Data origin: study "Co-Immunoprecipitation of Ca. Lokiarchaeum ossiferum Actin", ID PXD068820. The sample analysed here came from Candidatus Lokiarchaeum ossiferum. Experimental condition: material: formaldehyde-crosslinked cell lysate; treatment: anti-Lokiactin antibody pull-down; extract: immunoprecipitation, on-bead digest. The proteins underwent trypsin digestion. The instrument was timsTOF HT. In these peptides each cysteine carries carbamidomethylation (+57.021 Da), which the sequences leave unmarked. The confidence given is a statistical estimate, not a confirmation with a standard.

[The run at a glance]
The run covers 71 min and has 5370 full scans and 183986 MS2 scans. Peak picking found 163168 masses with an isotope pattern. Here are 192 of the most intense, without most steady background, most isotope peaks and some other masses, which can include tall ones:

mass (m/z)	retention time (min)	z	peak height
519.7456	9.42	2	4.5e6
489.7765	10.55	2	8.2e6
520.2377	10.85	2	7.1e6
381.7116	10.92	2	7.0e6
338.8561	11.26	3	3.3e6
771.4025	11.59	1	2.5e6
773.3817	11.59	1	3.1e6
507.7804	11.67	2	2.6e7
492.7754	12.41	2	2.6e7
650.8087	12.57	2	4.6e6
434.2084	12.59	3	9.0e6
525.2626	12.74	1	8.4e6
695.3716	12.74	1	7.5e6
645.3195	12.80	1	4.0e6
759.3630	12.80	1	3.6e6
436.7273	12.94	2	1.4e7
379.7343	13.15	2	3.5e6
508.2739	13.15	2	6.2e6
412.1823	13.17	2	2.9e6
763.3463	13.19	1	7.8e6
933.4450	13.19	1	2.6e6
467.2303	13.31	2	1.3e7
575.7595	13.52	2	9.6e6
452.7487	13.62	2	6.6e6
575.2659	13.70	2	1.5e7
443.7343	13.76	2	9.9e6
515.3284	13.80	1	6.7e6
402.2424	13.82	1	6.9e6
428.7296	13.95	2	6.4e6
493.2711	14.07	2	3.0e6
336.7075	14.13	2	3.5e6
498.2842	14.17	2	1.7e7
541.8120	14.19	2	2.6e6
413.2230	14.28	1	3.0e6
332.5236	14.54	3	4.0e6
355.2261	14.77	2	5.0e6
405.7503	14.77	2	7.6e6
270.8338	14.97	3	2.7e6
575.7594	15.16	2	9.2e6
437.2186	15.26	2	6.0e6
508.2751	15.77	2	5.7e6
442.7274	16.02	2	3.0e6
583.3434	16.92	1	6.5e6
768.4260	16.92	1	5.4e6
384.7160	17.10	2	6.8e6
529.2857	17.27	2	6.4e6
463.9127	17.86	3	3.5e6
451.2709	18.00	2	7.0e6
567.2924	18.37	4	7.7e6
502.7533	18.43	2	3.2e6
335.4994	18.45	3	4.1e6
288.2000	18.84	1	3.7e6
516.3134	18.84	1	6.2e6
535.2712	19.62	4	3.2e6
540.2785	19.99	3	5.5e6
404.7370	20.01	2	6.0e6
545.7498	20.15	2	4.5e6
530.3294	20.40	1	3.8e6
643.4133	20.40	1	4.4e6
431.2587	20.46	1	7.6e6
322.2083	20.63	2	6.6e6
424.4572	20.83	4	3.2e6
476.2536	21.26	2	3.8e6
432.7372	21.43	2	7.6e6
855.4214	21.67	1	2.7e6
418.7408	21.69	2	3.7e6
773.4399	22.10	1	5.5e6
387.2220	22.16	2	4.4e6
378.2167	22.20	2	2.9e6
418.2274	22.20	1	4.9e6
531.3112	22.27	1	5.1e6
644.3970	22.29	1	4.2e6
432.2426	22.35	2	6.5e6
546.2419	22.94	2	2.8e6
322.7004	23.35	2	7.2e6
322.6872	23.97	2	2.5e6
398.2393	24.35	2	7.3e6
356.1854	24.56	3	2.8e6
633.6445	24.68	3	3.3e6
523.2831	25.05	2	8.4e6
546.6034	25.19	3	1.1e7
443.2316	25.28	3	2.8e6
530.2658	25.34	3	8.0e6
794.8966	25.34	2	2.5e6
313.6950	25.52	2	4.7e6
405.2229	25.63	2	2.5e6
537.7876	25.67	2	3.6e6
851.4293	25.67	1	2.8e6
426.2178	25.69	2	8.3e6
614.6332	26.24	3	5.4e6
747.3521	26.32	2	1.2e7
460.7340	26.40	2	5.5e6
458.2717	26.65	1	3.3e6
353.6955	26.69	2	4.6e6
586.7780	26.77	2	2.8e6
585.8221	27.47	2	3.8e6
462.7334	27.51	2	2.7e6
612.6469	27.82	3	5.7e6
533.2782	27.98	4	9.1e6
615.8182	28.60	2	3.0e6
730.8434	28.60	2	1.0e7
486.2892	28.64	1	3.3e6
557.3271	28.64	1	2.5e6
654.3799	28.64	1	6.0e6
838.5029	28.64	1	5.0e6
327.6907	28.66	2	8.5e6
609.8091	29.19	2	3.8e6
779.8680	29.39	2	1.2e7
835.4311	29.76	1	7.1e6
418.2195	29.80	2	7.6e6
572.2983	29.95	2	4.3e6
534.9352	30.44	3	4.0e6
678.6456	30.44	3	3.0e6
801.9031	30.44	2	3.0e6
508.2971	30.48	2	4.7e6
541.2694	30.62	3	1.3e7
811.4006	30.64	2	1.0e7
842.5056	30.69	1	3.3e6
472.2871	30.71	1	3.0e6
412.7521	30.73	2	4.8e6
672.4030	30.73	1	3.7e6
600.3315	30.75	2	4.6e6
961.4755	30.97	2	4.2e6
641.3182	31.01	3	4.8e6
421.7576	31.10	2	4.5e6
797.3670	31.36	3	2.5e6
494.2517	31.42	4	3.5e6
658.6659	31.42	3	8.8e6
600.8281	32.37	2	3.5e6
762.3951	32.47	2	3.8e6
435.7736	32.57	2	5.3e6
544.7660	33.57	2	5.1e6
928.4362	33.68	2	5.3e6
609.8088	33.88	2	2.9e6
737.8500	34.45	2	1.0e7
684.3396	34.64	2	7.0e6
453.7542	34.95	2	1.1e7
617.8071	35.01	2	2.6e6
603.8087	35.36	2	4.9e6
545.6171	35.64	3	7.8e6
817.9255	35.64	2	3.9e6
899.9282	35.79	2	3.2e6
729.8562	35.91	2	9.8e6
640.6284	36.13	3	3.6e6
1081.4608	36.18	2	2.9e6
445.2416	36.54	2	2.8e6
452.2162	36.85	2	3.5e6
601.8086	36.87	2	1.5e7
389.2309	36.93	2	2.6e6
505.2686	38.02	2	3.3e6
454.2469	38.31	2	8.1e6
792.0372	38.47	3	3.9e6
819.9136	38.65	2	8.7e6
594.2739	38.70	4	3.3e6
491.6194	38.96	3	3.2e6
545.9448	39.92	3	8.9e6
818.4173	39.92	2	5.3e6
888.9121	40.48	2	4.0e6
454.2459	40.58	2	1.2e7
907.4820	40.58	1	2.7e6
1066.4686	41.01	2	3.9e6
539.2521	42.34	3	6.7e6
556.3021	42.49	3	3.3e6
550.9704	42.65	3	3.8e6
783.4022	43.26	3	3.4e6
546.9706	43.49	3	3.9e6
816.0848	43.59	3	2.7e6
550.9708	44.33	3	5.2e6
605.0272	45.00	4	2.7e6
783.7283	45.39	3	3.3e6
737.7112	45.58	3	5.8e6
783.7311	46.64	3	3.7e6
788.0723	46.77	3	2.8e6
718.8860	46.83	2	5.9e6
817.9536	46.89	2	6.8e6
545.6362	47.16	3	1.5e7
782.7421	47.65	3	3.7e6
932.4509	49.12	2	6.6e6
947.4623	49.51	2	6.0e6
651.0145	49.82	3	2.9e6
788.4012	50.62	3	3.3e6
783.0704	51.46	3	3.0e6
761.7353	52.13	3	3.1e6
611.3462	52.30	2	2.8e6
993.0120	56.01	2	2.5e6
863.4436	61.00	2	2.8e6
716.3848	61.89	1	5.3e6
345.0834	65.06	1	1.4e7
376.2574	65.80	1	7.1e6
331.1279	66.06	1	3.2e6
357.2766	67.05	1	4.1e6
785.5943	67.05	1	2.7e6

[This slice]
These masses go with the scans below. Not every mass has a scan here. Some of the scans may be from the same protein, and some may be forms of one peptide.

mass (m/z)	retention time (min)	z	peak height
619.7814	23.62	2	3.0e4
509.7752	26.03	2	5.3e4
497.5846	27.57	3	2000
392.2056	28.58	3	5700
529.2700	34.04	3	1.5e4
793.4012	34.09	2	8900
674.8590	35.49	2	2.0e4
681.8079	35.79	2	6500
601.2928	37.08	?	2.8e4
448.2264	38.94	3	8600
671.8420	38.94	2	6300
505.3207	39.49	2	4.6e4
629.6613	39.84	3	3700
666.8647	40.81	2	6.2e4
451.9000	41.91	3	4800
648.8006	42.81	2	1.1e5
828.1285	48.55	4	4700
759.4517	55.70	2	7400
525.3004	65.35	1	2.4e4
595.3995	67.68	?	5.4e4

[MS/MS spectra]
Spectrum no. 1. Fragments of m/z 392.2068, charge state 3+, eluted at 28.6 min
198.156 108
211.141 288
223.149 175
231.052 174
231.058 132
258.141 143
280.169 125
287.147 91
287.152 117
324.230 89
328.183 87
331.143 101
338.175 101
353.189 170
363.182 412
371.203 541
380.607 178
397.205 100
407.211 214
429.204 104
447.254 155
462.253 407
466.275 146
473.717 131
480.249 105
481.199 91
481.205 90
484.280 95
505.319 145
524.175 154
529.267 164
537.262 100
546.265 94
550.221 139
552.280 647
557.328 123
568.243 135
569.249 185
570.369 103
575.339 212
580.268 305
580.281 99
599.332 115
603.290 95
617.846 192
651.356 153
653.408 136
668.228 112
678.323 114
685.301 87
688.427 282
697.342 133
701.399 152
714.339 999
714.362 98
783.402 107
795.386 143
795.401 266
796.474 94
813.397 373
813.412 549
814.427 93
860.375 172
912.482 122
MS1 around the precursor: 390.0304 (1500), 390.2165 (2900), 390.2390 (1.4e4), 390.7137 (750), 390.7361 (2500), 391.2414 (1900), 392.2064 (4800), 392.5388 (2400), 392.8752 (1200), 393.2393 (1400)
Assignment: VYVVDDLHSK (0.98)
Peaks accounted for: {"353.189": "y3-H2O", "371.203": "y3", "407.211": "y7(2+)", "466.275": "y4-H2O", "481.205": "internal-DDLH", "484.280": "y4", "529.267": "y9-H2O(2+)", "714.339": "y6", "795.401": "y7-H2O", "813.412": "y7", "912.482": "y8"}

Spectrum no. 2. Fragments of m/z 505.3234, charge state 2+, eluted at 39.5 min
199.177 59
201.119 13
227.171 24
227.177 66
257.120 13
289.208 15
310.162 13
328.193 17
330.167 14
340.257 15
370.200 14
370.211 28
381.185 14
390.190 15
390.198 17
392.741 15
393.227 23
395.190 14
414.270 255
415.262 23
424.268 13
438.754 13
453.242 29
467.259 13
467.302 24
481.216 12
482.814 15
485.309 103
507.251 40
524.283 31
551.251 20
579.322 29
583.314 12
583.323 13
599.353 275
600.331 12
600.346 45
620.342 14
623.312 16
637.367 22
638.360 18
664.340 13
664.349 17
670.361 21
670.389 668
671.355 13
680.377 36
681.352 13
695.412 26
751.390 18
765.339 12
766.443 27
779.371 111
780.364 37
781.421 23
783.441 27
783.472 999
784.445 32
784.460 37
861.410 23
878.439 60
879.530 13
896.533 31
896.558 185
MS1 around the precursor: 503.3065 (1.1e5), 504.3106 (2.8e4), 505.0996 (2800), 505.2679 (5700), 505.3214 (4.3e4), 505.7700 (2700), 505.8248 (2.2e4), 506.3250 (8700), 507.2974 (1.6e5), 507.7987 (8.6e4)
Assignment: ILIANAPGLK (0.99)
Peaks accounted for: {"199.177": "a2", "227.177": "b2", "340.257": "b3", "370.211": "internal-IANA", "414.270": "y4", "485.309": "y5", "599.353": "y6", "670.389": "y7", "766.443": "y8-NH3", "783.472": "y8", "879.530": "y9-NH3", "896.558": "y9"}

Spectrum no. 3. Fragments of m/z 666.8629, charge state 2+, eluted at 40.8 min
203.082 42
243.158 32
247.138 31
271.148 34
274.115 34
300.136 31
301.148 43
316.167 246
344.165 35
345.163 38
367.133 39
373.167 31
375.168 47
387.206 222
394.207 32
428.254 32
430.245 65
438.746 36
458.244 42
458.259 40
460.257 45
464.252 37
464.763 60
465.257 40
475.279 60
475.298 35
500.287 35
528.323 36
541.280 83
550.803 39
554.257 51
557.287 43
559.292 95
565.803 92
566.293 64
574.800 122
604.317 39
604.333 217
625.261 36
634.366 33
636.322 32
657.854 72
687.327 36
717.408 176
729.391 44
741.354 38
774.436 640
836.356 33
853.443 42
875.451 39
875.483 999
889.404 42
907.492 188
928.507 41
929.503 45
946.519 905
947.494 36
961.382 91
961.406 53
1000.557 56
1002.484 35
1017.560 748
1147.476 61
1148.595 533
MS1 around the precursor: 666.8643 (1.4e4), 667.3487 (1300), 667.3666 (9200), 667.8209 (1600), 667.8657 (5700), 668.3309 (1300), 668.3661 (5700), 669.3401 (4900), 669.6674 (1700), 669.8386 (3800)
Assignment: AIMAATGIENTIK (0.99)
Peaks accounted for: {"301.148": "internal-AATG", "316.167": "b3", "375.168": "internal-MAAT", "387.206": "b4", "430.245": "a5", "458.244": "b5", "458.259": "y4-NH3", "464.763": "y9-H2O(2+)", "465.257": "y9-NH3(2+)", "475.279": "y4", "500.287": "y10-H2O(2+)", "541.280": "b6-H2O", "559.292": "b6", "565.803": "y11-H2O(2+)", "566.293": "y11-NH3(2+)", "574.800": "y11(2+)", "604.333": "y5", "657.854": "p-H2O(2+)", "717.408": "y6", "729.391": "b8", "774.436": "y7", "875.483": "y8", "928.507": "y9-H2O", "929.503": "y9-NH3", "946.519": "y9", "1017.560": "y10", "1148.595": "y11"}

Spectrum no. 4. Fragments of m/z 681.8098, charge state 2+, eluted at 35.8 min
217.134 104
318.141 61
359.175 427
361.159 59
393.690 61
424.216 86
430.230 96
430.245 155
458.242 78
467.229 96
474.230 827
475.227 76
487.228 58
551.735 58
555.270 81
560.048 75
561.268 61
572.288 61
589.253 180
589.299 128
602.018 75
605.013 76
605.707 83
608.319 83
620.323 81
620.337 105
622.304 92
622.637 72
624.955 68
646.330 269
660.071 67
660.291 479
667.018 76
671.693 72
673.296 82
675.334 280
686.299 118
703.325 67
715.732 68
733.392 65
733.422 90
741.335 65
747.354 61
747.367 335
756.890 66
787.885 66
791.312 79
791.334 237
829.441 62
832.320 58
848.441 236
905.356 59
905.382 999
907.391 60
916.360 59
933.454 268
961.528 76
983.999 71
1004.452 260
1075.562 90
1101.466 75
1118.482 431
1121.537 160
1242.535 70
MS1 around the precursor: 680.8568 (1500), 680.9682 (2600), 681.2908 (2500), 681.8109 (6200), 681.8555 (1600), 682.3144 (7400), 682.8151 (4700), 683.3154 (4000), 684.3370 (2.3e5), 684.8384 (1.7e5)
Assignment: MINVNMADPSDR (0.99)
Peaks accounted for: {"217.134": "a2", "359.175": "b3", "430.245": "a4", "458.242": "b4", "474.230": "y4", "555.270": "b5-NH3", "572.288": "b5", "589.253": "y5", "660.291": "y6", "673.296": "p-NH3(2+)", "675.334": "a6", "686.299": "b6-NH3", "703.325": "b6", "791.334": "y7", "905.382": "y8", "1004.452": "y9", "1101.466": "y10-NH3", "1118.482": "y10"}

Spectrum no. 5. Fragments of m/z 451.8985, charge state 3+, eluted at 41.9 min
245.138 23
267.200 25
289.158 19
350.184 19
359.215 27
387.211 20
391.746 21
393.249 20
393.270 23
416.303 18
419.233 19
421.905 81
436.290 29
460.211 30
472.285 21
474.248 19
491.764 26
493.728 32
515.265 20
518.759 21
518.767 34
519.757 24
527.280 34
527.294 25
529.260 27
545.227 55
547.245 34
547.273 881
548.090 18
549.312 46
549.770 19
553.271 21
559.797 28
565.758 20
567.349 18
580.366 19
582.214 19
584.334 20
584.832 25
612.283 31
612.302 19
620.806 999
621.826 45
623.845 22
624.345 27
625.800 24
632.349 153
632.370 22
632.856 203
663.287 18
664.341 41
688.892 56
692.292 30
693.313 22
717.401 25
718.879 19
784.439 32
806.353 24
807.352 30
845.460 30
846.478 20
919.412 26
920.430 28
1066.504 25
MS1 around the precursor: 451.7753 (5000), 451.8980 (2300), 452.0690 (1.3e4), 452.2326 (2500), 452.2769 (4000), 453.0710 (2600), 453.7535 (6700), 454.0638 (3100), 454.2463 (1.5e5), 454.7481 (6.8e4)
Assignment: LFGTRDDNLFR (0.99)
Peaks accounted for: {"419.233": "b4", "460.211": "b8(2+)", "518.759": "y8(2+)", "547.273": "y9(2+)", "549.312": "y4", "612.302": "y10-NH3(2+)", "620.806": "y10(2+)", "664.341": "y5", "919.412": "b8"}

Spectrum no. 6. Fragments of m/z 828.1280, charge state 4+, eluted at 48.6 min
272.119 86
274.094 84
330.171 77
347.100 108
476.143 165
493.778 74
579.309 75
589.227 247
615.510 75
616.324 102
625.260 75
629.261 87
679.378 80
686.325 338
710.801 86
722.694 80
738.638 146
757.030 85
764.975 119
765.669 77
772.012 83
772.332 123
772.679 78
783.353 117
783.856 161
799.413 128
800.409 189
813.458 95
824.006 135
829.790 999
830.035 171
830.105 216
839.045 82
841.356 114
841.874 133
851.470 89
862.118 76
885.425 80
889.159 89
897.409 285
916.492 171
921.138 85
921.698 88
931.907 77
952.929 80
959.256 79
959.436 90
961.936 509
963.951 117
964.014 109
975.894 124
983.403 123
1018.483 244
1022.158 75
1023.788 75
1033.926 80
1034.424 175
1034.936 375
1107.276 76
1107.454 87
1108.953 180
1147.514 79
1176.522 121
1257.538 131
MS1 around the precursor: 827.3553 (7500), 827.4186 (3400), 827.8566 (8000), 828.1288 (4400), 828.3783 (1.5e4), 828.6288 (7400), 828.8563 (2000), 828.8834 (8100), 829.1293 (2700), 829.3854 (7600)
Assignment: IQGNCIICGEEIELDPTHPMCKPCYFK (0.90)
Peaks accounted for: {"347.100": "internal-CGE", "476.143": "internal-CGEE", "686.325": "b6", "783.353": "y12(2+)", "783.856": "y12(2+) isotope", "799.413": "b7", "897.409": "y14(2+)", "952.929": "y15-H2O(2+)", "959.436": "b8", "961.936": "y15(2+)", "1018.483": "y16(2+)", "1147.514": "y18(2+)", "1257.538": "b11-NH3"}

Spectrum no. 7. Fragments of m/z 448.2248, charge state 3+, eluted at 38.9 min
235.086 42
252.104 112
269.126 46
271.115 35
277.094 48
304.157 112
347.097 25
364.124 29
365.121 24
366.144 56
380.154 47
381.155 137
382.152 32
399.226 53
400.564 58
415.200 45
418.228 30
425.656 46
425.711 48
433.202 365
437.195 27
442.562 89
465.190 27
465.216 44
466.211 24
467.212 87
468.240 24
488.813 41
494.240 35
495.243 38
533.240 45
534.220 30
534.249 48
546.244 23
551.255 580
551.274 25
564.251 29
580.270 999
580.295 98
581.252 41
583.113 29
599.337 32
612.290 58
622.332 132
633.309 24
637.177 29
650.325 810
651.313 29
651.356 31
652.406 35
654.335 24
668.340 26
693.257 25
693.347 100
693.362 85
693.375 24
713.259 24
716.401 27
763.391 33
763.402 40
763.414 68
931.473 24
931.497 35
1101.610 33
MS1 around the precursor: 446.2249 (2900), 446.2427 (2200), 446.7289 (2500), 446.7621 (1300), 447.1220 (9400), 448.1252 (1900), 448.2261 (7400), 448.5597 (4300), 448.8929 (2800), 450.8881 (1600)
Assignment: NHEIGVLFEER (0.99)
Peaks accounted for: {"235.086": "b2-NH3", "252.104": "b2", "304.157": "y2", "364.124": "b3-NH3", "381.155": "b3", "399.226": "internal-EIGV", "415.200": "y3-H2O", "433.202": "y3", "442.562": "p-NH3(3+)", "494.240": "b4", "533.240": "b5-H2O", "534.220": "b5-NH3", "551.255": "b5", "580.270": "y4", "622.332": "a6", "633.309": "b6-NH3", "650.325": "b6", "693.362": "y5", "763.414": "b7"}

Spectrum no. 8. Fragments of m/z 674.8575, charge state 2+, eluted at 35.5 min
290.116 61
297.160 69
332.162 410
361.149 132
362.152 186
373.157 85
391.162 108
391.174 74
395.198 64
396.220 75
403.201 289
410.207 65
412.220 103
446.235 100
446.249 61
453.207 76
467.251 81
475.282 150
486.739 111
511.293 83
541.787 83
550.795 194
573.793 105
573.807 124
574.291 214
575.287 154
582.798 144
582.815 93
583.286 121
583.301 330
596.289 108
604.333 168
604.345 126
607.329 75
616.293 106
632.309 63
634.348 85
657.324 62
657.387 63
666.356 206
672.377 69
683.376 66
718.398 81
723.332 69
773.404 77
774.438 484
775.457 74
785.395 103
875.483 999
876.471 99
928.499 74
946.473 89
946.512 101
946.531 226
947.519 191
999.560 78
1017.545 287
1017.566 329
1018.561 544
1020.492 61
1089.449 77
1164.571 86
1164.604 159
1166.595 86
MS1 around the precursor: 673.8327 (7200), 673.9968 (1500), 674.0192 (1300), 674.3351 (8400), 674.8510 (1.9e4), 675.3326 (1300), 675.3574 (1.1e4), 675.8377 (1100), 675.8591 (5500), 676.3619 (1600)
Against scan 3, the neutral mass is about 15.99 Da heavier. Shared peaks include scan 3's y4, y5, y7, y8, y9 and y10. Moved by the same mass, divided by the ion's charge: that scan's b3 to 332.162, b4 to 403.201, b6 to 575.287, y11 to 1164.604, y11(2+) to 582.798.
Assignment: AIM(ox)AATGIENTIK (0.99)
Peaks accounted for: {"290.116": "internal-M(ox)AA", "332.162": "b3", "391.162": "internal-M(ox)AAT", "403.201": "b4", "475.282": "y4", "573.793": "y11-H2O(2+)", "574.291": "y11-NH3(2+)", "575.287": "b6", "582.798": "y11(2+)", "604.333": "y5", "632.309": "b7", "666.356": "p-NH3(2+)", "774.438": "y7", "875.483": "y8", "928.499": "y9-H2O", "946.512": "y9", "999.560": "y10-H2O", "1017.566": "y10", "1164.604": "y11"}

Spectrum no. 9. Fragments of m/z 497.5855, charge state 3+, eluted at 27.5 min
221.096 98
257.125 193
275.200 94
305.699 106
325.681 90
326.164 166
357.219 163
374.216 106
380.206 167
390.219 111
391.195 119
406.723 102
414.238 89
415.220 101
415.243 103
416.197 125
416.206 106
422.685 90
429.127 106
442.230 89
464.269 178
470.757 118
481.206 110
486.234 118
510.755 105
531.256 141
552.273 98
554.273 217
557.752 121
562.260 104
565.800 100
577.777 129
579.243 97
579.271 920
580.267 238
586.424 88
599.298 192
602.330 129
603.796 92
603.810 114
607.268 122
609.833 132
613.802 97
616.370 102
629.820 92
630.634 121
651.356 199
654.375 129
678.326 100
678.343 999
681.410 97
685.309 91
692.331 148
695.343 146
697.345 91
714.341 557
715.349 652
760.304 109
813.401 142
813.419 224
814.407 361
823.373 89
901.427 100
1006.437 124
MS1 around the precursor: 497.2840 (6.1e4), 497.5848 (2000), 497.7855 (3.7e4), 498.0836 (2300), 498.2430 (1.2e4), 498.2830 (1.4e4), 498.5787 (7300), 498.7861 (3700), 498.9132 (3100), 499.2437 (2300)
Assignment: CRVYVVDDLHSK (0.90)
Peaks accounted for: {"380.206": "b6-H2O(2+)", "416.206": "b3", "481.206": "internal-DDLH", "552.273": "b9-NH3(2+)", "579.271": "b4", "678.343": "b5", "714.341": "y6", "813.419": "y7"}

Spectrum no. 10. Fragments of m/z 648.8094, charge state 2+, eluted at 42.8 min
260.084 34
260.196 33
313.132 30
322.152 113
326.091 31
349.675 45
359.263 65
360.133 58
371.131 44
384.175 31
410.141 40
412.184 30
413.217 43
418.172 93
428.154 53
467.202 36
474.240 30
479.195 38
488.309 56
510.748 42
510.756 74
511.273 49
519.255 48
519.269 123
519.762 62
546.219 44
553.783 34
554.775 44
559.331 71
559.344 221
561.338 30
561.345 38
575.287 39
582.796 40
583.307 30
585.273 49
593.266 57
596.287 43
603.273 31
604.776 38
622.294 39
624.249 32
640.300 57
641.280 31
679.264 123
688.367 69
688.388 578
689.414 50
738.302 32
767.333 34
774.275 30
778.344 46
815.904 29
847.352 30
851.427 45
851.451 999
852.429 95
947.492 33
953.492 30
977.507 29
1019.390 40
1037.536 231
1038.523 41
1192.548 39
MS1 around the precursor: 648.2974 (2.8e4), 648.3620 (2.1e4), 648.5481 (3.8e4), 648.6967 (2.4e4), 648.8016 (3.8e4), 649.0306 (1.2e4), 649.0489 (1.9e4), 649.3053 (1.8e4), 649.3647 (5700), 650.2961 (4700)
Assignment: DGSWYEAEVIK (0.99)
Peaks accounted for: {"260.084": "b3", "260.196": "y2", "359.263": "y3", "428.154": "b4-H2O", "479.195": "internal-WYE", "488.309": "y4", "510.756": "y8-NH3(2+)", "519.269": "y8(2+)", "553.783": "y9-H2O(2+)", "559.344": "y5", "640.300": "p-NH3(2+)", "688.388": "y6", "851.451": "y7", "1037.536": "y8"}

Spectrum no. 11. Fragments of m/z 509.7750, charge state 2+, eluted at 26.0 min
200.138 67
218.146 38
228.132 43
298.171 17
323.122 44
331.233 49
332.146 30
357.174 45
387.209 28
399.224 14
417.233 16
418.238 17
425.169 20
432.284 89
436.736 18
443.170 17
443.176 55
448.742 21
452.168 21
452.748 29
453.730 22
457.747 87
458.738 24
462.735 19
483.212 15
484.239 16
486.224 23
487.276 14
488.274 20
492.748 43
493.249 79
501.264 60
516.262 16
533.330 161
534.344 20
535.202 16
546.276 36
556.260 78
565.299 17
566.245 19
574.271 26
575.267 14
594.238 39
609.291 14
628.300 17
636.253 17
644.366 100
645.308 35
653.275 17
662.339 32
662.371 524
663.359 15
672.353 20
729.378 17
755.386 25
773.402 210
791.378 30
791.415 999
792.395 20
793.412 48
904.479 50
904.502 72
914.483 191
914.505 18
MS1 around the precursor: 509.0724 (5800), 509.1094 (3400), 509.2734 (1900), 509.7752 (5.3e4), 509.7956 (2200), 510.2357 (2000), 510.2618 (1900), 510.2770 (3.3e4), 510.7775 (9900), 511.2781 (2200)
Assignment: NLEETTLAK (0.99)
Peaks accounted for: {"200.138": "a2", "218.146": "y2", "228.132": "b2", "331.233": "y3", "332.146": "internal-ETT", "357.174": "b3", "387.209": "y7-H2O(2+)", "432.284": "y4", "452.748": "y8(2+)", "486.224": "b4", "501.264": "p-NH3(2+)", "533.330": "y5", "644.366": "y6-H2O", "662.371": "y6", "773.402": "y7-H2O", "791.415": "y7", "904.502": "y8"}

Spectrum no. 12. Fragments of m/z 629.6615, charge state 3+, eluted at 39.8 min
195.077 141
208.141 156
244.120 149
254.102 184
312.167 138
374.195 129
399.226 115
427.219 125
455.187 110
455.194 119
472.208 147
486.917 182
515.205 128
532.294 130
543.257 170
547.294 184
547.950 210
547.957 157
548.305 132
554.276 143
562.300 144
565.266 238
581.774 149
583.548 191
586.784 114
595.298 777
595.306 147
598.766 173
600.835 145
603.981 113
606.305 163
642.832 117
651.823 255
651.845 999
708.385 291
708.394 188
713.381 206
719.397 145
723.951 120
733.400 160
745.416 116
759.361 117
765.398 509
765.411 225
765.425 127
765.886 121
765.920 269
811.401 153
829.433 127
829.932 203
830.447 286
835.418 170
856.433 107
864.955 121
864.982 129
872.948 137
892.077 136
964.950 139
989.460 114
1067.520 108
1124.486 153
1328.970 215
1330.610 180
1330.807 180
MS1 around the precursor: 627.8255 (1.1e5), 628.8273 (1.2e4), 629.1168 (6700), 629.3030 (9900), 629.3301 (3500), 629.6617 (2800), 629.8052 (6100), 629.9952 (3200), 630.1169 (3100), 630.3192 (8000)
Assignment: SAAQNIIANATDLRGESR (0.90)
Peaks accounted for: {"455.187": "b5-NH3", "472.208": "b5", "586.784": "y11-NH3(2+)", "595.298": "y11(2+)", "642.832": "y12-H2O(2+)", "651.845": "y12(2+)", "708.385": "y13(2+)", "765.411": "y14(2+)", "765.920": "y14(2+) isotope", "829.433": "y15(2+)", "829.932": "y15(2+) isotope", "856.433": "y16-NH3(2+)", "864.955": "y16(2+)"}

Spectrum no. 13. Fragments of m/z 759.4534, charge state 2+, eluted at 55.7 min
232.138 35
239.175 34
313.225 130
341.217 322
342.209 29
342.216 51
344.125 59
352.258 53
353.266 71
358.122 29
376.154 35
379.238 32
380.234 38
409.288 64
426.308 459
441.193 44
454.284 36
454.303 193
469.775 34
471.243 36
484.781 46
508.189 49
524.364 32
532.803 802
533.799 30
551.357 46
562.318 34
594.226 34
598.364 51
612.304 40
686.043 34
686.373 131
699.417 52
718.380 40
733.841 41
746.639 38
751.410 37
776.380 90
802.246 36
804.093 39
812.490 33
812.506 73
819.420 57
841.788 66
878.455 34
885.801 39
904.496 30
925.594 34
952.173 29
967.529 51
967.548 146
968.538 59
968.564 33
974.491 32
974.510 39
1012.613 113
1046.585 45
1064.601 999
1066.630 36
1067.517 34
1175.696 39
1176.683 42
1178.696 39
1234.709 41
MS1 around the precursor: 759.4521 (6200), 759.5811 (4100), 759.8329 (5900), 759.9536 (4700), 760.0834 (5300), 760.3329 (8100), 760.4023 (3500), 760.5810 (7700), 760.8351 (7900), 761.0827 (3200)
Assignment: LGIGLPPAIPVDEVK (0.90)
Peaks accounted for: {"313.225": "a4", "341.217": "b4", "426.308": "a5", "454.303": "b5", "532.803": "y10(2+)", "551.357": "b6", "686.373": "y6", "967.548": "y9", "1046.585": "y10-H2O", "1064.601": "y10", "1234.709": "y12"}

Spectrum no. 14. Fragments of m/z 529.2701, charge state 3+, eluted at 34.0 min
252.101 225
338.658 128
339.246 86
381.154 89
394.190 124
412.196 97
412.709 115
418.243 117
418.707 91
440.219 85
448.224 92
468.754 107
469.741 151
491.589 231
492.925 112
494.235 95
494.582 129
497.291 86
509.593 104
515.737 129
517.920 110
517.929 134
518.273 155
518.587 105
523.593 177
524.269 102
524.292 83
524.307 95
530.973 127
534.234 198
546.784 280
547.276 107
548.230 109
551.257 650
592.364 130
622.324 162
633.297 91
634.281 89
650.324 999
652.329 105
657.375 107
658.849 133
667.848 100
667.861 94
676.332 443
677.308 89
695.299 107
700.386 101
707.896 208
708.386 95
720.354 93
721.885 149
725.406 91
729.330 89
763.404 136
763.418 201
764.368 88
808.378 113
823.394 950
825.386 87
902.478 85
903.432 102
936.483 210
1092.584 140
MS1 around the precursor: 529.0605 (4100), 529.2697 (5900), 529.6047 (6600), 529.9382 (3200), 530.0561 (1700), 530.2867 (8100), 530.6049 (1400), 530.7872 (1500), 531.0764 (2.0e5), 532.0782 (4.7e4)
Relative to scan 7, the neutral mass is about 243.14 Da heavier. Shared peaks include that scan's b3, b4, b5, b6 and b7. Moved by the same mass: scan 7's y3 to 676.332 (y5 here), y4 to 823.394 (y6 here), y5 to 936.483 (y7 here).
Assignment: NHEIGVLFEERDK (0.99)
Peaks accounted for: {"381.154": "b3", "412.196": "y6(2+)", "418.243": "y3", "494.235": "b4", "518.273": "y8(2+)", "523.593": "p-NH3(3+)", "534.234": "b5-NH3", "546.784": "y9(2+)", "547.276": "y4", "551.257": "b5", "633.297": "b6-NH3", "650.324": "b6", "658.849": "y11-H2O(2+)", "667.848": "y11(2+)", "676.332": "y5", "720.354": "b12(2+)", "763.404": "b7", "823.394": "y6", "936.483": "y7", "1092.584": "y9"}

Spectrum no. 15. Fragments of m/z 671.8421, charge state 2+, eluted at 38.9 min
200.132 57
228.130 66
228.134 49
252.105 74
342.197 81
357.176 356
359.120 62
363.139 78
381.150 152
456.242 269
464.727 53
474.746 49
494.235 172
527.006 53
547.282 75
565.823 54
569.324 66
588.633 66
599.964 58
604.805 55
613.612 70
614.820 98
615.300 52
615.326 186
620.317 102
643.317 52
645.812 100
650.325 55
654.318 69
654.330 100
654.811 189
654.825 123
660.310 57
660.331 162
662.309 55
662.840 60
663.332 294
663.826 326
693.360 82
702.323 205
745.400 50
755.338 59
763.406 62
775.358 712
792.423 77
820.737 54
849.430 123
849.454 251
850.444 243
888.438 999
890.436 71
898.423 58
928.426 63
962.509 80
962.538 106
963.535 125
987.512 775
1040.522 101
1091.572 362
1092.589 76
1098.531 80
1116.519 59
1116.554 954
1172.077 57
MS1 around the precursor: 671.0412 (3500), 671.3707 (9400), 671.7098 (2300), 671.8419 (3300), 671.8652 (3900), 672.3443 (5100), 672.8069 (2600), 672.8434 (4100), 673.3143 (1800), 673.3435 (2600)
The same neutral mass as scan 7, at another charge and at about the same time. The peaks in common include scan 7's b2, b3, b4, b6, b7 and y5.
Assignment: NHEIGVLFEER (0.99)
Peaks accounted for: {"252.105": "b2", "363.139": "b3-H2O", "381.150": "b3", "494.235": "b4", "614.820": "y10(2+)", "650.325": "b6", "662.840": "p-H2O(2+)", "663.332": "p-NH3(2+)", "693.360": "y5", "745.400": "b7-H2O", "763.406": "b7", "792.423": "y6", "849.454": "y7", "962.538": "y8", "963.535": "y8 isotope", "1091.572": "y9"}

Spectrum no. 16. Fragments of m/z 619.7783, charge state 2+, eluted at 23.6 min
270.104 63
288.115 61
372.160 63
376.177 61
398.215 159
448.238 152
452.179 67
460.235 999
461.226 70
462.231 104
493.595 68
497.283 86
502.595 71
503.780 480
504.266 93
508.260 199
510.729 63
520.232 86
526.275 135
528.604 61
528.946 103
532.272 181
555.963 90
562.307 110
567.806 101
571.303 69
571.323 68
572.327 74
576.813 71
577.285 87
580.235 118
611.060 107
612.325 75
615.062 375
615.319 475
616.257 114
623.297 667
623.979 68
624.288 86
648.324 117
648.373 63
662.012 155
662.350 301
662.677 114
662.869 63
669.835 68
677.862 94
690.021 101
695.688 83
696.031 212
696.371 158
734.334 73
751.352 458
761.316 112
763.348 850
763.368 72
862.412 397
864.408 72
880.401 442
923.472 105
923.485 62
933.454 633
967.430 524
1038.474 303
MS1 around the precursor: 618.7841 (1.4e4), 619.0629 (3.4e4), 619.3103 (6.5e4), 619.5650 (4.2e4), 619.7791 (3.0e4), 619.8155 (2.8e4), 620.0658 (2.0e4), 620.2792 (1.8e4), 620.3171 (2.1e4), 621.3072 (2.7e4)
Assignment: EAASEQYPGMR (0.99)
Peaks accounted for: {"376.177": "y6(2+)", "460.235": "y4", "510.729": "y9-H2O(2+)", "616.257": "b6", "623.297": "y5", "734.334": "y6-NH3", "751.352": "y6", "761.316": "b7-H2O", "880.401": "y7", "967.430": "y8", "1038.474": "y9"}

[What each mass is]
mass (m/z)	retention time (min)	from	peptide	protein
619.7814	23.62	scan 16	EAASEQYPGMR	Protein translocase subunit SecY (A0ABY6HTP8)
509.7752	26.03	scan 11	NLEETTLAK	Phospholipase D-like domain-containing protein (A0ABY6HNF3)
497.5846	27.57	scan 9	CRVYVVDDLHSK	Phospholipase D-like domain-containing protein (A0ABY6HNF3)
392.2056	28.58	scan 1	VYVVDDLHSK	Phospholipase D-like domain-containing protein (A0ABY6HNF3)
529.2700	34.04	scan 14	NHEIGVLFEERDK	Phospholipase D-like domain-containing protein (A0ABY6HNF3)
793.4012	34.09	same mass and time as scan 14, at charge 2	NHEIGVLFEERDK	Phospholipase D-like domain-containing protein (A0ABY6HNF3)
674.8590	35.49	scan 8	AIM(ox)AATGIENTIK	H(2):CoB-CoM heterodisulfide,ferredoxin reductase subunit C (A0ABY6HPB4)
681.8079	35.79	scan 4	MINVNMADPSDR	Protein translocase subunit SecY (A0ABY6HTP8)
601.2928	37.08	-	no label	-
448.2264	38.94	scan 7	NHEIGVLFEER	Phospholipase D-like domain-containing protein (A0ABY6HNF3)
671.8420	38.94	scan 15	NHEIGVLFEER	Phospholipase D-like domain-containing protein (A0ABY6HNF3)
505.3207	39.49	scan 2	ILIANAPGLK	Phospholipase D-like domain-containing protein (A0ABY6HNF3)
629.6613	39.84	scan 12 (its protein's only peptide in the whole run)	SAAQNIIANATDLRGESR	DUF4139 domain-containing protein (A0ABY6HUF4) (rests on one peptide)
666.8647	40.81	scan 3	AIMAATGIENTIK	H(2):CoB-CoM heterodisulfide,ferredoxin reductase subunit C (A0ABY6HPB4)
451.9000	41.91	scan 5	LFGTRDDNLFR	Protein translocase subunit SecY (A0ABY6HTP8)
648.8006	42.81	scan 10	DGSWYEAEVIK	Phospholipase D-like domain-containing protein (A0ABY6HNF3)
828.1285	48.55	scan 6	IQGNCIICGEEIELDPTHPMCKPCYFK	Phospholipase D-like domain-containing protein (A0ABY6HNF3)
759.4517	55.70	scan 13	LGIGLPPAIPVDEVK	H(2):CoB-CoM heterodisulfide,ferredoxin reductase subunit C (A0ABY6HPB4)
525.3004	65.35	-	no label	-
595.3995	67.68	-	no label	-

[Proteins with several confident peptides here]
- Scans 1, 2, 6, 7, 9, 10, 11, 14 and 15: 8 peptides of Phospholipase D-like domain-containing protein (NEF87_000212, A0ABY6HNF3). These scans cover residues 84-95, 118-130, 155-163, 196-216 and 238-264 of its 301 residues.
- Scans 3, 8 and 13: 2 peptides of H(2):CoB-CoM heterodisulfide,ferredoxin reductase subunit C (NEF87_001641, A0ABY6HPB4). These scans cover residues 140-167 of its 174 residues.
- Scans 4, 5 and 16: 3 peptides of Protein translocase subunit SecY (NEF87_003013, A0ABY6HTP8). These scans cover residues 100-111, 252-262 and 521-531 of its 536 residues.